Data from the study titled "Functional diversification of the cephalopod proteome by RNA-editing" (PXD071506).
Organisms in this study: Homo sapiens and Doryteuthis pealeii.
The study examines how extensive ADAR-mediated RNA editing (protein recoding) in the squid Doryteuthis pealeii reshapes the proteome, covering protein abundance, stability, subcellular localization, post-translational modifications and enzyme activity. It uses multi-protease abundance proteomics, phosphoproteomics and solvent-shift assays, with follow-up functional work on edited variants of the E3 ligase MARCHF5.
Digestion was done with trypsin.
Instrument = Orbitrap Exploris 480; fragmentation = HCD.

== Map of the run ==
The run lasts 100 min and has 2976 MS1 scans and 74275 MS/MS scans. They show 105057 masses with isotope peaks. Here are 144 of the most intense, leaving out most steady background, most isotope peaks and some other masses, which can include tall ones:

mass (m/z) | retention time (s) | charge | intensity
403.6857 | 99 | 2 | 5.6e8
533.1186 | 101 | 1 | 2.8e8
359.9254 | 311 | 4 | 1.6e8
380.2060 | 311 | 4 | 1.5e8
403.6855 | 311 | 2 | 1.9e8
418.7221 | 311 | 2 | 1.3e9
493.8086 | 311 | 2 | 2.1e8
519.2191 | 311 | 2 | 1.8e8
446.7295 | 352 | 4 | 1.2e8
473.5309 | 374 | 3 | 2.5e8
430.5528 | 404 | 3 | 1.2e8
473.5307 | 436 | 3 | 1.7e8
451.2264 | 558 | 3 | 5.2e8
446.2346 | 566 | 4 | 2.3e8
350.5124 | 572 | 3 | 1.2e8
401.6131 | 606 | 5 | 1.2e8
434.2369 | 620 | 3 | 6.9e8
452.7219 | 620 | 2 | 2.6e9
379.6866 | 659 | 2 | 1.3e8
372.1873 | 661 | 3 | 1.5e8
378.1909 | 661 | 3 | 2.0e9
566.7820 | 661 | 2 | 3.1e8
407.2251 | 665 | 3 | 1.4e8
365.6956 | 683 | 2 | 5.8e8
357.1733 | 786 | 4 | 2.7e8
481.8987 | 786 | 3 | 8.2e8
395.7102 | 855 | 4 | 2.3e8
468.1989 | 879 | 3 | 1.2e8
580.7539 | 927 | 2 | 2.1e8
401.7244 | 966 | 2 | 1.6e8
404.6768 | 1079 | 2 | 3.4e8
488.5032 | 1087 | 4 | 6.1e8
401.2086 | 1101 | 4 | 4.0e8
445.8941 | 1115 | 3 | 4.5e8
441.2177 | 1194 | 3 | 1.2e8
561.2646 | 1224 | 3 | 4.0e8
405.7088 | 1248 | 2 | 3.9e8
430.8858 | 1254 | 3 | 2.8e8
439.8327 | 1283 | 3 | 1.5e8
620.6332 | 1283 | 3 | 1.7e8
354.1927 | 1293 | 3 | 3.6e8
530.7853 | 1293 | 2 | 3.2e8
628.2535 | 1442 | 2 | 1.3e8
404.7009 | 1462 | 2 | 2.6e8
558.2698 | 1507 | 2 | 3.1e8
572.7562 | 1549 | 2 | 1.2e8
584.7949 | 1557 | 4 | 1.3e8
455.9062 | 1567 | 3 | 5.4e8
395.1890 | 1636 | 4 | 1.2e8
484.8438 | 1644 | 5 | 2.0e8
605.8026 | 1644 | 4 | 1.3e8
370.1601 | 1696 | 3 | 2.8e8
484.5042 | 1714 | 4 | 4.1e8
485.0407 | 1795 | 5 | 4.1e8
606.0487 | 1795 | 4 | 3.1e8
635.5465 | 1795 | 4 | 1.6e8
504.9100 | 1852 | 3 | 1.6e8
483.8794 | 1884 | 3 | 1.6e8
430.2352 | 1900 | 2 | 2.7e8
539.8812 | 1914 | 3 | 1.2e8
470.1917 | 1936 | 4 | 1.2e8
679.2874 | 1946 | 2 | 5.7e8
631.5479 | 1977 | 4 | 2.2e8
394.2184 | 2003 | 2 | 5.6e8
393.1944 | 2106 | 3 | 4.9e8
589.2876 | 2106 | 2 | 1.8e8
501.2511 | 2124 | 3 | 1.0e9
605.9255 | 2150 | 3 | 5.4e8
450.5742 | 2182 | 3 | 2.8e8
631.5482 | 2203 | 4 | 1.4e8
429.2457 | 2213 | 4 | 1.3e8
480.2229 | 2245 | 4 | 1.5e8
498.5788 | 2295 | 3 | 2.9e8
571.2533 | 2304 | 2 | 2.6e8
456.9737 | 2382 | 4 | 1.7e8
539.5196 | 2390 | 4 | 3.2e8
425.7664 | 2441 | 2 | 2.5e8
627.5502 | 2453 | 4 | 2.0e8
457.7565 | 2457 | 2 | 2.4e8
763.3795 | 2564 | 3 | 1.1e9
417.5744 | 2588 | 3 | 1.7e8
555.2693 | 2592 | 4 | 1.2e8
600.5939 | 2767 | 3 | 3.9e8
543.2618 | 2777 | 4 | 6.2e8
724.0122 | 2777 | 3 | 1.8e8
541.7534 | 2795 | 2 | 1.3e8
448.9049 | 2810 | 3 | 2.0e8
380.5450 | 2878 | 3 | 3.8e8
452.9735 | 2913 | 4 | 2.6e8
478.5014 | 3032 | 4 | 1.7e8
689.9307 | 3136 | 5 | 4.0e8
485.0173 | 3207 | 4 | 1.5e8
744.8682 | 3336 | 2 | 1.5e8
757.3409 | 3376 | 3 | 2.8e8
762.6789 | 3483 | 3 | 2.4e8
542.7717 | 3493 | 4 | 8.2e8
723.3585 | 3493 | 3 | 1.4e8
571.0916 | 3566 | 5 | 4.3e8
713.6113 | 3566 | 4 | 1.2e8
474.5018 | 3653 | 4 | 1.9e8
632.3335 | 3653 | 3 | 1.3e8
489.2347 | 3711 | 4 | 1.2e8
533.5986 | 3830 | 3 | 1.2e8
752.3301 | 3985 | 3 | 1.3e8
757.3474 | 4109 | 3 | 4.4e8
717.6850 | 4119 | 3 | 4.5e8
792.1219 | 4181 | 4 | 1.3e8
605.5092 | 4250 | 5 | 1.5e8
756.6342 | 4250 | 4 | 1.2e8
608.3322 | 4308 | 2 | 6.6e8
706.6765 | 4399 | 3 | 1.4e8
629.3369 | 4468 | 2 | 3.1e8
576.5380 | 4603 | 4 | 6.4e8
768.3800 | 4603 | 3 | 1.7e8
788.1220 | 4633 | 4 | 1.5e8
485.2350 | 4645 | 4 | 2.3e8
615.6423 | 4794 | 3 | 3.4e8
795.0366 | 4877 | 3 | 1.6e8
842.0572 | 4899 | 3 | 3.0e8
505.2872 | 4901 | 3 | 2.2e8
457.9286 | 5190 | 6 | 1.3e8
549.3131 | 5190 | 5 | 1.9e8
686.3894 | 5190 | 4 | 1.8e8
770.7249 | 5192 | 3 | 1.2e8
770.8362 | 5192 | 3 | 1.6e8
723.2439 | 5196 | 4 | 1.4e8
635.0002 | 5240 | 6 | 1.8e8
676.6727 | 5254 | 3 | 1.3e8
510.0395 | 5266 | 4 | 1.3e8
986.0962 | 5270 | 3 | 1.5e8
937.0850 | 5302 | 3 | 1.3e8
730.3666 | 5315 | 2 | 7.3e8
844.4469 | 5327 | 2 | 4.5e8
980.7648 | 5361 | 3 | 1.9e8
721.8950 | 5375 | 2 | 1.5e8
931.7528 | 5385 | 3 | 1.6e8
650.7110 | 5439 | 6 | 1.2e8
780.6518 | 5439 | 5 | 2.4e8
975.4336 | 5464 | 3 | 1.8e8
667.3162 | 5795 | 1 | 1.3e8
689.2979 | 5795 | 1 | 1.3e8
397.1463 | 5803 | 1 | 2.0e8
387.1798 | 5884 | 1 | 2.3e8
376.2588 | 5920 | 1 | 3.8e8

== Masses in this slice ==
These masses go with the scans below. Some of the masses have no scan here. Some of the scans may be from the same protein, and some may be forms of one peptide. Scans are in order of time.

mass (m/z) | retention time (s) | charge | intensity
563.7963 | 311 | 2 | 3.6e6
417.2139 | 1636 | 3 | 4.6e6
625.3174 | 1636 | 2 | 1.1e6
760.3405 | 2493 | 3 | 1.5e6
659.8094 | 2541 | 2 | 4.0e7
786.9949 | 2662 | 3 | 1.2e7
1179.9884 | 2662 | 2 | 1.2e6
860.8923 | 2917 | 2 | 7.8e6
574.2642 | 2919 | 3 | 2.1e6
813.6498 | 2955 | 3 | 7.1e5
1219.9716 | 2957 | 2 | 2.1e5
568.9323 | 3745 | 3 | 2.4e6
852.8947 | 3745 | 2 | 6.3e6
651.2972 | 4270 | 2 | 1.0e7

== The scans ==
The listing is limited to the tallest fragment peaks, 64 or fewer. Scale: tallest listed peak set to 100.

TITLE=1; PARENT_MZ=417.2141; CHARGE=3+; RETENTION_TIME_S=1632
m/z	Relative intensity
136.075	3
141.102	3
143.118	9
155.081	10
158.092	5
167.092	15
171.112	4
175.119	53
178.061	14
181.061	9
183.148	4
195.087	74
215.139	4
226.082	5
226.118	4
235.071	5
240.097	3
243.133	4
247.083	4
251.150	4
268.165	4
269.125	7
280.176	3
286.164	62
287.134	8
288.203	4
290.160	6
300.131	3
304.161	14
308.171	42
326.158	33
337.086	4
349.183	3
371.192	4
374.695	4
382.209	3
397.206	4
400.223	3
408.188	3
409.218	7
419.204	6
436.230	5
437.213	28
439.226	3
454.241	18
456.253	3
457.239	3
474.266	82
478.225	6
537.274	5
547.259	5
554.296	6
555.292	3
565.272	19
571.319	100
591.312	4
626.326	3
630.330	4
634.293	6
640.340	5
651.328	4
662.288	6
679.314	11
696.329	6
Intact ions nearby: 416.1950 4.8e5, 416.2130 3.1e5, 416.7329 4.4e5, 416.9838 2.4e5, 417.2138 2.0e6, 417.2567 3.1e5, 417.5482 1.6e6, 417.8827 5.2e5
Candidates:
- GLSGKQNNFER (85%)
Protein: Doublesex- and mab-3-related transcription factor 2 (DMRT2, Q9Y5R5, Homo sapiens)
What each peak is: 571.319 [b6] | 286.164 [b6^2] | 175.119 [y1] | 565.272 [y4] | 304.161 [y2] | 679.314 [y5] | 143.118 [a2] | 287.134 [y2-NH3] | 554.296 [b6-NH3] | 662.288 [y5-NH3] | 158.092 [y1-NH3] | 547.259 [y4-H2O] | 226.118 [y3^2] | 171.112 [b2]

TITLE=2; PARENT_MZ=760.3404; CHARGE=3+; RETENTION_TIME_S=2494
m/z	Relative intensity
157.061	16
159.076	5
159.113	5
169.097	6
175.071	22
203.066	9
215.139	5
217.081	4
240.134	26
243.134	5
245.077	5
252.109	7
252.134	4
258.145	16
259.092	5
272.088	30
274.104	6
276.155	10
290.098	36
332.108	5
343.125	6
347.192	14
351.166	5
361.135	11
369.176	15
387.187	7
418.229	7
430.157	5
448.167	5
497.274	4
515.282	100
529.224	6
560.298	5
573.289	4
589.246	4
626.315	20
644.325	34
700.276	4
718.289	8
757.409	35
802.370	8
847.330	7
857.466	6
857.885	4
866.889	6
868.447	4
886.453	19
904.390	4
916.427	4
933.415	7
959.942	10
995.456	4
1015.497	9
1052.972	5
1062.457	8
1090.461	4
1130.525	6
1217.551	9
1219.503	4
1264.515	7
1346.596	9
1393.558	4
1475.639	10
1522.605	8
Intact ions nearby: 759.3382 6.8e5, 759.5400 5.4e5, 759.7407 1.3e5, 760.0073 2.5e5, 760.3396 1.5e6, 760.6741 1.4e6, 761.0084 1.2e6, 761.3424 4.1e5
Candidates:
- SSDASVEKEESDEEIEPAAEK (99%)
Protein: Non-muscle myosin II heavy chain (Q8SWQ7, Doryteuthis pealeii)
What each peak is: 515.282 [y5] | 290.098 [b3] | 757.409 [y7] | 644.325 [y6] | 272.088 [b3-H2O] | 240.134 [int PAA] | 175.071 [b2] | 626.315 [y6-H2O] | 886.453 [y8] | 157.061 [b2-H2O] | 258.145 [y5^2] | 369.176 [int EPAA] | 347.192 [y3] | 361.135 [b4] | 1475.639 [y13] | 276.155 [y2] | 959.942 [y17^2] | 1015.497 [y9] | 203.066 [int SD] | 1217.551 [y11] | 1346.596 [y12] | 1062.457 [b10] | 802.370 [y14^2] | 1522.605 [b14] | 418.229 [y4] | 1264.515 [b12] | 387.187 [int EKE] | 933.415 [b9] | 343.125 [b4-H2O] | 1130.525 [y10] | 274.104 [int SDA] | 169.097 [int PA] | 529.224 [b6-H2O] | 866.889 [y15^2] | 259.092 [int EE] | 430.157 [b5-H2O] | 159.076 [int AS] | 215.139 [int EI-CO] | 243.134 [int EI] | 245.077 [int DE] | 448.167 [b5] | 1052.972 [y19^2] | 332.108 [int ESD] | 857.885 [y15-H2O^2] | 497.274 [y5-H2O] | 916.427 [y16^2] | 868.447 [y8-H2O] | 1393.558 [b13] | 995.456 [y18^2] | 217.081 [int ES]

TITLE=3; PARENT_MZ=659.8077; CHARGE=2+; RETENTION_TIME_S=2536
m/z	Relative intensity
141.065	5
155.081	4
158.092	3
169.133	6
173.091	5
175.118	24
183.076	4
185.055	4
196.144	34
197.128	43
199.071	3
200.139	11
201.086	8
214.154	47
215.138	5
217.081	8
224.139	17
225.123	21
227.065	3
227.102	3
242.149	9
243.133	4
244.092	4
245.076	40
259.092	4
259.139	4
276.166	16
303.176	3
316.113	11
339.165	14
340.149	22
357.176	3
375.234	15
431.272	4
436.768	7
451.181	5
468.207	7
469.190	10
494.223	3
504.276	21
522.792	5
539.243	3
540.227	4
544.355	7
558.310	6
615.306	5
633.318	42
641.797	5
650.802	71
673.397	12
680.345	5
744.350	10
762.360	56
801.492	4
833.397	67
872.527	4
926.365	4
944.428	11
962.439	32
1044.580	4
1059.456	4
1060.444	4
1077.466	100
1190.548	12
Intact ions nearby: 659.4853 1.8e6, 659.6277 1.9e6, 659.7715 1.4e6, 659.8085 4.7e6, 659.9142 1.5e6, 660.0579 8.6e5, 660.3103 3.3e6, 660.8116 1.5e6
Candidates:
- QLDEAEEEVTR (99%)
Protein: Non-muscle myosin II heavy chain (Q8SWQ7, Doryteuthis pealeii)
What each peak is: 1077.466 [y9] | 650.802 [prec-H2O^2] | 833.397 [y7] | 762.360 [y6] | 214.154 [a2] | 633.318 [y5] | 245.076 [int DE] | 962.439 [y8] | 175.118 [y1] | 340.149 [b3-NH3] | 504.276 [y4] | 225.123 [b2-NH3] | 224.139 [b2-H2O] | 276.166 [y2] | 375.234 [y3] | 339.165 [b3-H2O] | 1190.548 [y10] | 944.428 [y8-H2O] | 316.113 [int DEA] | 744.350 [y6-H2O] | 469.190 [b4-NH3] | 242.149 [b2] | 217.081 [int DE-CO] | 201.086 [int EA] | 468.207 [b4-H2O] | 615.306 [y5-H2O] | 173.091 [int EA-CO] | 259.139 [y2-NH3] | 259.092 [int EE] | 540.227 [b5-NH3] | 926.365 [b8-H2O] | 183.076 [int EA-H2O] | 1059.456 [y9-H2O] | 1060.444 [y9-NH3] | 158.092 [y1-NH3] | 357.176 [b3] | 227.065 [int DE-H2O]

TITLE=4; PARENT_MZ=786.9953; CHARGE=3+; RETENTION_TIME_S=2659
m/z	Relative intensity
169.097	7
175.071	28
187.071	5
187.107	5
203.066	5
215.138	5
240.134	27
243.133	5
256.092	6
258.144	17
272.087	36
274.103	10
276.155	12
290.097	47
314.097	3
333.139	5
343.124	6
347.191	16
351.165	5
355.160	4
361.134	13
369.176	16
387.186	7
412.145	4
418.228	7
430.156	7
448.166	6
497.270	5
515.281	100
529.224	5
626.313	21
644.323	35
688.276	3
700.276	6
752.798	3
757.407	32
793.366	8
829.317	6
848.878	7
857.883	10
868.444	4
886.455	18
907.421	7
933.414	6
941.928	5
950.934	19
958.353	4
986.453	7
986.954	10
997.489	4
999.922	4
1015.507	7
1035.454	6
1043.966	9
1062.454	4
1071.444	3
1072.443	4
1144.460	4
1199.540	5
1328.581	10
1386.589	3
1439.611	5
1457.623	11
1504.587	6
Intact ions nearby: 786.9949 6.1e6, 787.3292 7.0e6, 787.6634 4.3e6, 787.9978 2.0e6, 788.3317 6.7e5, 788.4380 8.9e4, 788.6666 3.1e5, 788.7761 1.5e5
Relative to scan 2, this peptide measures about 79.96 Da heavier. Shared peaks include that scan's y2, y3, y4, y5, y5^2, y6, y7 and y8. Shifted by that mass, divided by the ion's charge: scan 2's y17^2 to 999.922.
Candidates:
- SSDASVEKEES[Phospho]DEEIEPAAEK (99%)
Protein: Non-muscle myosin II heavy chain (Q8SWQ7, Doryteuthis pealeii)
What each peak is: 515.281 [y5] | 290.097 [b3] | 272.087 [b3-H2O] | 644.323 [y6] | 757.407 [y7] | 175.071 [b2] | 240.134 [int PAA] | 626.313 [y6-H2O] | 950.934 [y17-H3PO4^2] | 886.455 [y8] | 258.144 [y5^2] | 369.176 [int EPAA] | 347.191 [y3] | 361.134 [b4] | 276.155 [y2] | 1457.623 [y13-H3PO4] | 857.883 [y15-H3PO4^2] | 274.103 [int SDA] | 986.954 [y18-H3PO4^2+i] | 1328.581 [y12-H3PO4] | 1043.966 [y19-H3PO4^2] | 793.366 [y14-H3PO4^2] | 169.097 [int PA] | 430.156 [b5-H2O] | 907.421 [y16-H3PO4^2] | 986.453 [y18-H3PO4^2] | 387.186 [int EKE] | 418.228 [y4] | 343.124 [b4-H2O] | 1504.587 [b14-H3PO4] | 256.092 [int SDA-H2O] | 448.166 [b5] | 933.414 [b9] | 187.071 [int DA] | 203.066 [int SD] | 333.139 [a4] | 529.224 [b6-H2O] | 497.270 [y5-H2O] | 243.133 [int EI] | 215.138 [int EI-CO] | 187.107 [int SV] | 1199.540 [y11-H3PO4] | 999.922 [y17^2] | 1062.454 [b10] | 868.444 [y8-H2O] | 997.489 [y9-H2O] | 688.276 [b13-H3PO4^2] | 752.798 [b14-H3PO4^2]

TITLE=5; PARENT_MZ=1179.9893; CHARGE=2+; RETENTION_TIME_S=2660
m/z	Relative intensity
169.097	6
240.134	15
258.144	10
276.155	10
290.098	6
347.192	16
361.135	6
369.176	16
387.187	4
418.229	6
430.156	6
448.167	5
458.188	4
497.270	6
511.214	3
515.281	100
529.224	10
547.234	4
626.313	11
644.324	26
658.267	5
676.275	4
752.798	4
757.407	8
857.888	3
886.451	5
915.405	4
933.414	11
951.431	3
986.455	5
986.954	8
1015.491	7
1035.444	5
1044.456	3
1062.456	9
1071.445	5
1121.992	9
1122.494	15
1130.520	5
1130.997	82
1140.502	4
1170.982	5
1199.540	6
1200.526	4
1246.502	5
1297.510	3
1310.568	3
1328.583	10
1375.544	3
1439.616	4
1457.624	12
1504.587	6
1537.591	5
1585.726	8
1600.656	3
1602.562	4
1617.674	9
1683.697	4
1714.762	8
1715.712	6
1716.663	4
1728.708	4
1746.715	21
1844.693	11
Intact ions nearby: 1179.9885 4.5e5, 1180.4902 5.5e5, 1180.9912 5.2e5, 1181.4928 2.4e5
Same neutral mass as scan 4, in a different charge state and at about the same time. Recurring here: scan 4's b10, y2, y3, y4, y5, y6, y7 and y8.
Candidates:
- SSDASVEKEES[Phospho]DEEIEPAAEK (99%)
Protein: Non-muscle myosin II heavy chain (Q8SWQ7, Doryteuthis pealeii)
What each peak is: 515.281 [y5] | 1130.997 [prec-H3PO4^2] | 644.324 [y6] | 1746.715 [b16-H3PO4] | 369.176 [int EPAA] | 347.192 [y3] | 240.134 [int PAA] | 1457.624 [y13-H3PO4] | 626.313 [y6-H2O] | 933.414 [b9] | 1844.693 [b16] | 276.155 [y2] | 258.144 [y2-H2O] | 1328.583 [y12-H3PO4] | 529.224 [b6-H2O] | 1617.674 [b15-H3PO4] | 1062.456 [b10] | 757.407 [y7] | 1585.726 [y14-H3PO4] | 1714.762 [y15-H3PO4] | 986.954 [y18-H3PO4^2+i] | 1015.491 [y9] | 290.098 [b3] | 361.135 [b4] | 497.270 [y5-H2O] | 418.229 [y4] | 169.097 [int PA] | 430.156 [b5-H2O] | 1199.540 [y11-H3PO4] | 1504.587 [b14-H3PO4] | 886.451 [y8] | 448.167 [b5] | 1130.520 [y10] | 986.455 [y18-H3PO4^2] | 658.267 [b7-H2O] | 1246.502 [b12-H3PO4] | 1035.444 [y18^2] | 1170.982 [prec-H2O^2] | 1537.591 [y13-H2O] | 915.405 [b9-H2O] | 676.275 [b7] | 387.187 [int EKE] | 1602.562 [b14] | 1683.697 [y14] | 547.234 [b6] | 752.798 [b14-H3PO4^2] | 1375.544 [b13-H3PO4] | 857.888 [y15-H3PO4^2] | 1297.510 [y11]

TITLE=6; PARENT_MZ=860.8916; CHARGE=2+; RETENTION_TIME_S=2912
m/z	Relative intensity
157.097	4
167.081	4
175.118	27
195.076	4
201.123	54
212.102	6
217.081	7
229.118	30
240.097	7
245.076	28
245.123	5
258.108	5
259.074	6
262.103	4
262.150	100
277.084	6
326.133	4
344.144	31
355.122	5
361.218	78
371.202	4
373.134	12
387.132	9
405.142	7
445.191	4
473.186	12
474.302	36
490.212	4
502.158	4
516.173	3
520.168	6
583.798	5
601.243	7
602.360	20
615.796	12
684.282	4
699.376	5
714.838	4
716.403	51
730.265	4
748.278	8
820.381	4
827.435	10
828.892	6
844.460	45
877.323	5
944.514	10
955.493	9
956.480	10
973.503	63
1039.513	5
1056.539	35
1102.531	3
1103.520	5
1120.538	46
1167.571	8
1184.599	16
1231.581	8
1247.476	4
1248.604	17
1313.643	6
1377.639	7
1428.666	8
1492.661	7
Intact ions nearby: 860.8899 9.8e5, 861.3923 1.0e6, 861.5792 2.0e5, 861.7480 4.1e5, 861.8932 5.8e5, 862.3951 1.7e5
Candidates:
- DLDEQM[Oxidation]EQNQIVSR (99%)
Protein: Non-muscle myosin II heavy chain (Q8SWQ7, Doryteuthis pealeii)
What each peak is: 262.150 [y2] | 361.218 [y3] | 973.503 [y8] | 201.123 [a2] | 716.403 [y6] | 1120.538 [y9] | 844.460 [y7] | 474.302 [y4] | 1056.539 [y9-CH4SO] | 344.144 [b3] | 229.118 [b2] | 245.076 [int DE] | 175.118 [y1] | 602.360 [y5] | 1248.604 [y10] | 1184.599 [y10-CH4SO] | 473.186 [b4] | 615.796 [y10-H2O^2] | 373.134 [int DEQ] | 827.435 [y7-NH3] | 956.480 [y8-NH3] | 387.132 [int EQM[Oxidation]-H2O] | 955.493 [y8-H2O] | 1428.666 [y12-CH4SO] | 748.278 [b6] | 405.142 [int EQM[Oxidation]] | 601.243 [b5] | 1377.639 [y11] | 1492.661 [y12] | 217.081 [int DE-CO] | 240.097 [int EQ-H2O] | 277.084 [int M[Oxidation]E] | 828.892 [prec-CH4SO^2] | 1313.643 [y11-CH4SO] | 520.168 [int DEQM[Oxidation]] | 259.074 [int M[Oxidation]E-H2O] | 1103.520 [y9-NH3] | 355.122 [int DEQ-H2O] | 877.323 [b7] | 699.376 [y6-NH3] | 258.108 [int EQ] | 245.123 [y2-NH3] | 445.191 [a4] | 1247.476 [b10] | 326.133 [b3-H2O] | 684.282 [b6-CH4SO] | 730.265 [b6-H2O] | 1102.531 [y9-H2O]

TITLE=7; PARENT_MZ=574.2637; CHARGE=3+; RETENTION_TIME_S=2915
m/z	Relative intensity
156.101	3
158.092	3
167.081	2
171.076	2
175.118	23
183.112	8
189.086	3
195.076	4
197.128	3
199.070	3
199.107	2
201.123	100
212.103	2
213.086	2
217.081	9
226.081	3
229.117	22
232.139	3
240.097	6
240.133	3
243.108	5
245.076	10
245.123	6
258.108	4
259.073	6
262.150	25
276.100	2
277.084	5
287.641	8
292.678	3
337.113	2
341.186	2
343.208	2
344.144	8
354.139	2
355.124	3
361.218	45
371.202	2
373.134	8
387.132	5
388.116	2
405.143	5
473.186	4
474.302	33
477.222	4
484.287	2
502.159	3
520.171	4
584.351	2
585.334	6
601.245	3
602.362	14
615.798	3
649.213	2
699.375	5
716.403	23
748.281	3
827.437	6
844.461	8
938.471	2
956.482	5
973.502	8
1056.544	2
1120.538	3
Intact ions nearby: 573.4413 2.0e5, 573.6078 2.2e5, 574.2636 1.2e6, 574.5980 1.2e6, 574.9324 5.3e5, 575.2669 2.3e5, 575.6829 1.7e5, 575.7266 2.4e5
Same neutral mass as scan 6, at another charge and at about the same time. Shared peaks include that scan's y2, y3, y4, y5, y6, y7, y8 and y9.
Candidates:
- DLDEQM[Oxidation]EQNQIVSR (99%)
Protein: Non-muscle myosin II heavy chain (Q8SWQ7, Doryteuthis pealeii)
What each peak is: 201.123 [a2] | 361.218 [y3] | 474.302 [y4] | 262.150 [y2] | 716.403 [y6] | 175.118 [y1] | 229.117 [b2] | 602.362 [y5] | 245.076 [int DE] | 217.081 [int DE-CO] | 344.144 [b3] | 844.461 [y7] | 373.134 [int DEQ] | 973.502 [y8] | 827.437 [y7-NH3] | 259.073 [int M[Oxidation]E-H2O] | 585.334 [y5-NH3] | 245.123 [y2-NH3] | 240.097 [int EQ-H2O] | 387.132 [int EQM[Oxidation]-H2O] | 277.084 [int M[Oxidation]E] | 699.375 [y6-NH3] | 243.108 [int QN] | 956.482 [y8-NH3] | 405.143 [int EQM[Oxidation]] | 473.186 [b4] | 258.108 [int EQ] | 520.171 [int DEQM[Oxidation]] | 158.092 [y1-NH3] | 355.124 [int DEQ-H2O] | 601.245 [b5] | 748.281 [b6] | 615.798 [y10-H2O^2] | 1120.538 [y9] | 292.678 [y5-H2O^2] | 343.208 [y3-H2O] | 276.100 [int QM[Oxidation]] | 1056.544 [y9-CH4SO] | 584.351 [y5-H2O]

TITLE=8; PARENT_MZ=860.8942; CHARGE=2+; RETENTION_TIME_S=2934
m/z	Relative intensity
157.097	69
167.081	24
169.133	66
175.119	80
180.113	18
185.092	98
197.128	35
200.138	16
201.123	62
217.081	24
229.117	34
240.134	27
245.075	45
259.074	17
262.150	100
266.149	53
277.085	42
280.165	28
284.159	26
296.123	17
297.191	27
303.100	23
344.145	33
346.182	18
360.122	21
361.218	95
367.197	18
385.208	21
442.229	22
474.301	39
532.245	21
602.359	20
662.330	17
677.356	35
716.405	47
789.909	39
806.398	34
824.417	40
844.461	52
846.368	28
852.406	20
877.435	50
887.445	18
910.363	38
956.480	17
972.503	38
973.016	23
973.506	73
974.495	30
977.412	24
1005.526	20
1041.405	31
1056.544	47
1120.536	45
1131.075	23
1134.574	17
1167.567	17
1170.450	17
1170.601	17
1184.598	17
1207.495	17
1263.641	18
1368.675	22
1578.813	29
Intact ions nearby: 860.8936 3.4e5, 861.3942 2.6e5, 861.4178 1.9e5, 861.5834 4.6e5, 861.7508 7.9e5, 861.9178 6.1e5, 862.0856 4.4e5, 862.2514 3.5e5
The same neutral mass as scan 7, at another charge and at about the same time. The peaks in common include scan 7's y2, y3, y4, y5, y6, y7, y8 and y9.
Candidates:
- DLDEQM[Oxidation]EQNQIVSR (99%)
Protein: Non-muscle myosin II heavy chain (Q8SWQ7, Doryteuthis pealeii)
What each peak is: 262.150 [y2] | 361.218 [y3] | 175.119 [y1] | 973.506 [y8] | 201.123 [a2] | 844.461 [y7] | 716.405 [y6] | 1056.544 [y9-CH4SO] | 1120.536 [y9] | 474.301 [y4] | 229.117 [b2] | 344.145 [b3] | 602.359 [y5] | 956.480 [y8-NH3] | 1184.598 [y10-CH4SO]

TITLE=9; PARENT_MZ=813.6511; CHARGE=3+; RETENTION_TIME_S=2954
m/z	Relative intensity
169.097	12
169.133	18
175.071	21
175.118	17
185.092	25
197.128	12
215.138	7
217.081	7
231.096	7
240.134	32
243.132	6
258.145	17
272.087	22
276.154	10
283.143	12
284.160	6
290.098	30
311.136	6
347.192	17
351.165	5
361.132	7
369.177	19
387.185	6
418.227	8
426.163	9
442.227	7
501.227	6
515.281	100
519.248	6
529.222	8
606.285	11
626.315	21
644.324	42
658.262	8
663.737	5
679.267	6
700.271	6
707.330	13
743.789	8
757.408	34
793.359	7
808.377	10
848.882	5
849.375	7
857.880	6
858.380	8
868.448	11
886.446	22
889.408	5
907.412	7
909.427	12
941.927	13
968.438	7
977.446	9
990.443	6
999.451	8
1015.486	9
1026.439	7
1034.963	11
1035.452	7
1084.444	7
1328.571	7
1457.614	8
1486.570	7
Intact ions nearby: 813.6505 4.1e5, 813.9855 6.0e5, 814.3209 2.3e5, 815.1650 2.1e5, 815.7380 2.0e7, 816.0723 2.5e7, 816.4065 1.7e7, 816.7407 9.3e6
Against scan 4, this peptide measures about 79.97 Da heavier. The peaks in common include that scan's y2, y3, y4, y5, y5^2, y6, y7 and y8.
Candidates:
- SSDAS[Phospho]VEKEES[Phospho]DEEIEPAAEK (99%)
Protein: Non-muscle myosin II heavy chain (Q8SWQ7, Doryteuthis pealeii)
What each peak is: 515.281 [y5] | 644.324 [y6] | 757.408 [y7] | 240.134 [int PAA] | 290.098 [b3] | 272.087 [b3-H2O] | 886.446 [y8] | 626.315 [y6-H2O] | 175.071 [b2] | 369.177 [int EPAA] | 347.192 [y3] | 258.145 [y5^2] | 169.097 [int PA] | 276.154 [y2] | 1015.486 [y9] | 858.380 [y15-H3PO4^2+i] | 529.222 [b6-H3PO4] | 418.227 [y4] | 658.262 [b7-H3PO4] | 1457.614 [y13-H3PO4] | 1328.571 [y12-H3PO4] | 1026.439 [y18-H3PO4^2] | 907.412 [y16-H3PO4^2] | 793.359 [y14-H3PO4^2] | 361.132 [b4] | 215.138 [int EI-CO] | 857.880 [y15-H3PO4^2] | 243.132 [int EI] | 387.185 [int EKE] | 663.737 [b12-H3PO4^2]

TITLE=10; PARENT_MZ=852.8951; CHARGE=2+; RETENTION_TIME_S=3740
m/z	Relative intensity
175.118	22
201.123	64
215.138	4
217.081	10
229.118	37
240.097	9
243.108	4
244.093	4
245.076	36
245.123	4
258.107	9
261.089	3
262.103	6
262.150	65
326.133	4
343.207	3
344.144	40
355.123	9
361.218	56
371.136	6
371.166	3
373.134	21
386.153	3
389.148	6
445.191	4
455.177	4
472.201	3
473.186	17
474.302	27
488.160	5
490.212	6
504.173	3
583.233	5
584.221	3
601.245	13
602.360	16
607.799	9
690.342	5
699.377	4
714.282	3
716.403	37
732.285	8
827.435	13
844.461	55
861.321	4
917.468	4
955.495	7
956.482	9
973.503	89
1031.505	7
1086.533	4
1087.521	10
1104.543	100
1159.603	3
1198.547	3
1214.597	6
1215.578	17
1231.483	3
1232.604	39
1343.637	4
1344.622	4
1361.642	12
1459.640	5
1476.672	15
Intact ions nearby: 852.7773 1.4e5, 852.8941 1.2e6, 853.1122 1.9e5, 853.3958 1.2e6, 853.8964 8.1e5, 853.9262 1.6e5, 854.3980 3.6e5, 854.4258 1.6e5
Relative to scan 6, the neutral mass is about 15.99 Da lighter. The peaks in common include that scan's y1, y2, y3, y4, y5, y6, y7 and y8. Moved by the same mass: that scan's b6 to 732.285, b7 to 861.321, b10 to 1231.483, y9 to 1104.543, y10 to 1232.604.
Candidates:
- DLDEQMEQNQIVSR (99%)
Protein: Non-muscle myosin II heavy chain (Q8SWQ7, Doryteuthis pealeii)
What each peak is: 1104.543 [y9] | 973.503 [y8] | 262.150 [y2] | 201.123 [a2] | 361.218 [y3] | 844.461 [y7] | 344.144 [b3] | 1232.604 [y10] | 716.403 [y6] | 229.118 [b2] | 245.076 [int DE] | 474.302 [y4] | 175.118 [y1] | 373.134 [int DEQ] | 1215.578 [y10-NH3] | 473.186 [b4] | 602.360 [y5] | 1476.672 [y12] | 827.435 [y7-NH3] | 601.245 [b5] | 1361.642 [y11] | 217.081 [int DE-CO] | 1087.521 [y9-NH3] | 355.123 [int DEQ-H2O] | 956.482 [y8-NH3] | 240.097 [int EQ-H2O] | 258.107 [int EQ] | 607.799 [y10-H2O^2] | 732.285 [b6] | 955.495 [y8-H2O] | 1214.597 [y10-H2O] | 389.148 [int EQM] | 371.136 [int EQM-H2O] | 583.233 [b5-H2O] | 1459.640 [y12-NH3] | 699.377 [y6-NH3] | 445.191 [a4] | 861.321 [b7] | 1343.637 [y11-H2O] | 245.123 [y2-NH3] | 455.177 [b4-H2O] | 1344.622 [y11-NH3] | 1086.533 [y9-H2O] | 326.133 [b3-H2O] | 243.108 [int QN] | 504.173 [int DEQM] | 1231.483 [b10] | 261.089 [int ME] | 343.207 [y3-H2O] | 584.221 [b5-NH3] | 371.166 [int QNQ]

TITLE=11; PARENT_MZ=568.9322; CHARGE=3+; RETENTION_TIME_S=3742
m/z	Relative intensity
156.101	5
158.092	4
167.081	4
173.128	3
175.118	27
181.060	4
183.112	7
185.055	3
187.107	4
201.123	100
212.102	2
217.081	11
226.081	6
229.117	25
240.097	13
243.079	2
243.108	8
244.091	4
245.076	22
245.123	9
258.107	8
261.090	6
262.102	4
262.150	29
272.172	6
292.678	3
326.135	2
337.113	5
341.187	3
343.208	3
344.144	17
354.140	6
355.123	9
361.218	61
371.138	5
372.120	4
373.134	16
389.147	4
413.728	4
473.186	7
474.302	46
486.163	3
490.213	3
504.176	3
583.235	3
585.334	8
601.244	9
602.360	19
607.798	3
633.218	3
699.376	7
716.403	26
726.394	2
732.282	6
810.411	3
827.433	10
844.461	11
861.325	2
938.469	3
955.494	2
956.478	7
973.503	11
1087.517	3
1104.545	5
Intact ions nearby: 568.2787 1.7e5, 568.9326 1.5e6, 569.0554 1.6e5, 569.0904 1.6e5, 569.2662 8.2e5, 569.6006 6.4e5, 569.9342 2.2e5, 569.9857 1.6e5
The same neutral mass as scan 10, at another charge and at about the same time. The peaks in common include scan 10's y2, y3, y4, y5, y6, y7, y8 and y9.
Candidates:
- DLDEQMEQNQIVSR (99%)
Protein: Non-muscle myosin II heavy chain (Q8SWQ7, Doryteuthis pealeii)
What each peak is: 201.123 [a2] | 361.218 [y3] | 474.302 [y4] | 262.150 [y2] | 175.118 [y1] | 716.403 [y6] | 229.117 [b2] | 245.076 [int DE] | 602.360 [y5] | 344.144 [b3] | 373.134 [int DEQ] | 240.097 [int EQ-H2O] | 217.081 [int DE-CO] | 844.461 [y7] | 973.503 [y8] | 827.433 [y7-NH3] | 601.244 [b5] | 245.123 [y2-NH3] | 355.123 [int DEQ-H2O] | 258.107 [int EQ] | 585.334 [y5-NH3] | 243.108 [int QN] | 956.478 [y8-NH3] | 473.186 [b4] | 699.376 [y6-NH3] | 261.090 [int ME] | 732.282 [b6] | 1104.545 [y9] | 371.138 [int EQM-H2O] | 389.147 [int EQM] | 158.092 [y1-NH3] | 187.107 [int VS] | 413.728 [y7-H2O^2] | 583.235 [b5-H2O] | 292.678 [y5-H2O^2] | 343.208 [y3-H2O] | 1087.517 [y9-NH3] | 504.176 [int DEQM] | 607.798 [y10-H2O^2] | 955.494 [y8-H2O] | 243.079 [int ME-H2O] | 326.135 [b3-H2O] | 861.325 [b7]

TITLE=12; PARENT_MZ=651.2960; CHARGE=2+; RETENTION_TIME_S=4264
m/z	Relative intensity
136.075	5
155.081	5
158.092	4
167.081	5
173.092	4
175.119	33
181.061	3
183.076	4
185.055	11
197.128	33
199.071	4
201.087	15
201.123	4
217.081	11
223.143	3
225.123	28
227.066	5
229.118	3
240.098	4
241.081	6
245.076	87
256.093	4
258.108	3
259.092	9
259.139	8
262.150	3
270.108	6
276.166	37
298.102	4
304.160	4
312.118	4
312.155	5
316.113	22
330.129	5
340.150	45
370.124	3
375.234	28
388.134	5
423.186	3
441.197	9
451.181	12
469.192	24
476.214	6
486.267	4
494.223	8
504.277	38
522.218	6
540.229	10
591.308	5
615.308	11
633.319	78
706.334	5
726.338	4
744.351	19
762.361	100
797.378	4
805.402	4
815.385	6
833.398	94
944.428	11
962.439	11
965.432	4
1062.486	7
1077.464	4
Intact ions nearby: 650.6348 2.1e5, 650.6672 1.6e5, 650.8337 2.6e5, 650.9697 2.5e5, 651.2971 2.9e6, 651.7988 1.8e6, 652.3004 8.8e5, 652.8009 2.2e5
Against scan 3, the neutral mass is about 17.02 Da lighter. The peaks in common include scan 3's y2, y3, y4, y5, y6, y7, y8 and y9. Moved by the same mass: that scan's b2 to 225.123, b3 to 340.150.
Candidates:
- [Gln->pyro-Glu]-QLDEAEEEVTR (99%)
Protein: Non-muscle myosin II heavy chain (Q8SWQ7, Doryteuthis pealeii)
What each peak is: 762.361 [y6] | 833.398 [y7] | 245.076 [int DE] | 633.319 [y5] | 340.150 [b3] | 504.277 [y4] | 276.166 [y2] | 175.119 [y1] | 197.128 [a2] | 225.123 [b2] | 375.234 [y3] | 469.192 [b4] | 316.113 [int DEA] | 744.351 [y6-H2O] | 201.087 [int EA] | 451.181 [b4-H2O] | 217.081 [int DE-CO] | 962.439 [y8] | 944.428 [y8-H2O] | 615.308 [y5-H2O] | 540.229 [b5] | 441.197 [a4] | 259.092 [int EE] | 259.139 [y2-NH3] | 815.385 [y7-H2O] | 241.081 [int EE-H2O] | 522.218 [b5-H2O] | 388.134 [int EEE] | 312.155 [a3] | 330.129 [int EAE] | 227.066 [int DE-H2O] | 183.076 [int EA-H2O] | 1077.464 [y9] | 486.267 [y4-H2O] | 173.092 [int EA-CO] | 201.123 [int VT] | 298.102 [int DEA-H2O] | 158.092 [y1-NH3] | 312.118 [int EAE-H2O] | 370.124 [int EEE-H2O] | 229.118 [int LD]

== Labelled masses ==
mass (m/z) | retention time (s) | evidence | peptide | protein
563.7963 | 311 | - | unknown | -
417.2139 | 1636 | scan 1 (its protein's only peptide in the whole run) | GLSGKQNNFER | DMRT2 (rests on one peptide)
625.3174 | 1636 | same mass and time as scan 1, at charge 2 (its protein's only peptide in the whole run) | GLSGKQNNFER | DMRT2 (rests on one peptide)
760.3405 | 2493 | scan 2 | SSDASVEKEESDEEIEPAAEK | Non-muscle myosin II heavy chain (Q8SWQ7)
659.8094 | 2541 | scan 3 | QLDEAEEEVTR | Non-muscle myosin II heavy chain (Q8SWQ7)
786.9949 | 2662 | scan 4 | SSDASVEKEES[Phospho]DEEIEPAAEK | Non-muscle myosin II heavy chain (Q8SWQ7)
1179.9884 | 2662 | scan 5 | SSDASVEKEES[Phospho]DEEIEPAAEK | Non-muscle myosin II heavy chain (Q8SWQ7)
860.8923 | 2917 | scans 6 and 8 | DLDEQM[Oxidation]EQNQIVSR | Non-muscle myosin II heavy chain (Q8SWQ7)
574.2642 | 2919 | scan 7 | DLDEQM[Oxidation]EQNQIVSR | Non-muscle myosin II heavy chain (Q8SWQ7)
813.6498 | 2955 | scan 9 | SSDAS[Phospho]VEKEES[Phospho]DEEIEPAAEK | Non-muscle myosin II heavy chain (Q8SWQ7)
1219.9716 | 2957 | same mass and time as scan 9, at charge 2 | SSDAS[Phospho]VEKEES[Phospho]DEEIEPAAEK | Non-muscle myosin II heavy chain (Q8SWQ7)
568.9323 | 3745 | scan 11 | DLDEQMEQNQIVSR | Non-muscle myosin II heavy chain (Q8SWQ7)
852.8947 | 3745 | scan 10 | DLDEQMEQNQIVSR | Non-muscle myosin II heavy chain (Q8SWQ7)
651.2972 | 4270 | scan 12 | [Gln->pyro-Glu]-QLDEAEEEVTR | Non-muscle myosin II heavy chain (Q8SWQ7)

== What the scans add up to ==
- Scans 2, 3, 4, 5, 6, 7, 8, 9, 10, 11 and 12: 3 peptides of Non-muscle myosin II heavy chain (Q8SWQ7, Doryteuthis pealeii). These scans cover residues 1886-1896, 1907-1920 and 1944-1964 of its 1964 residues.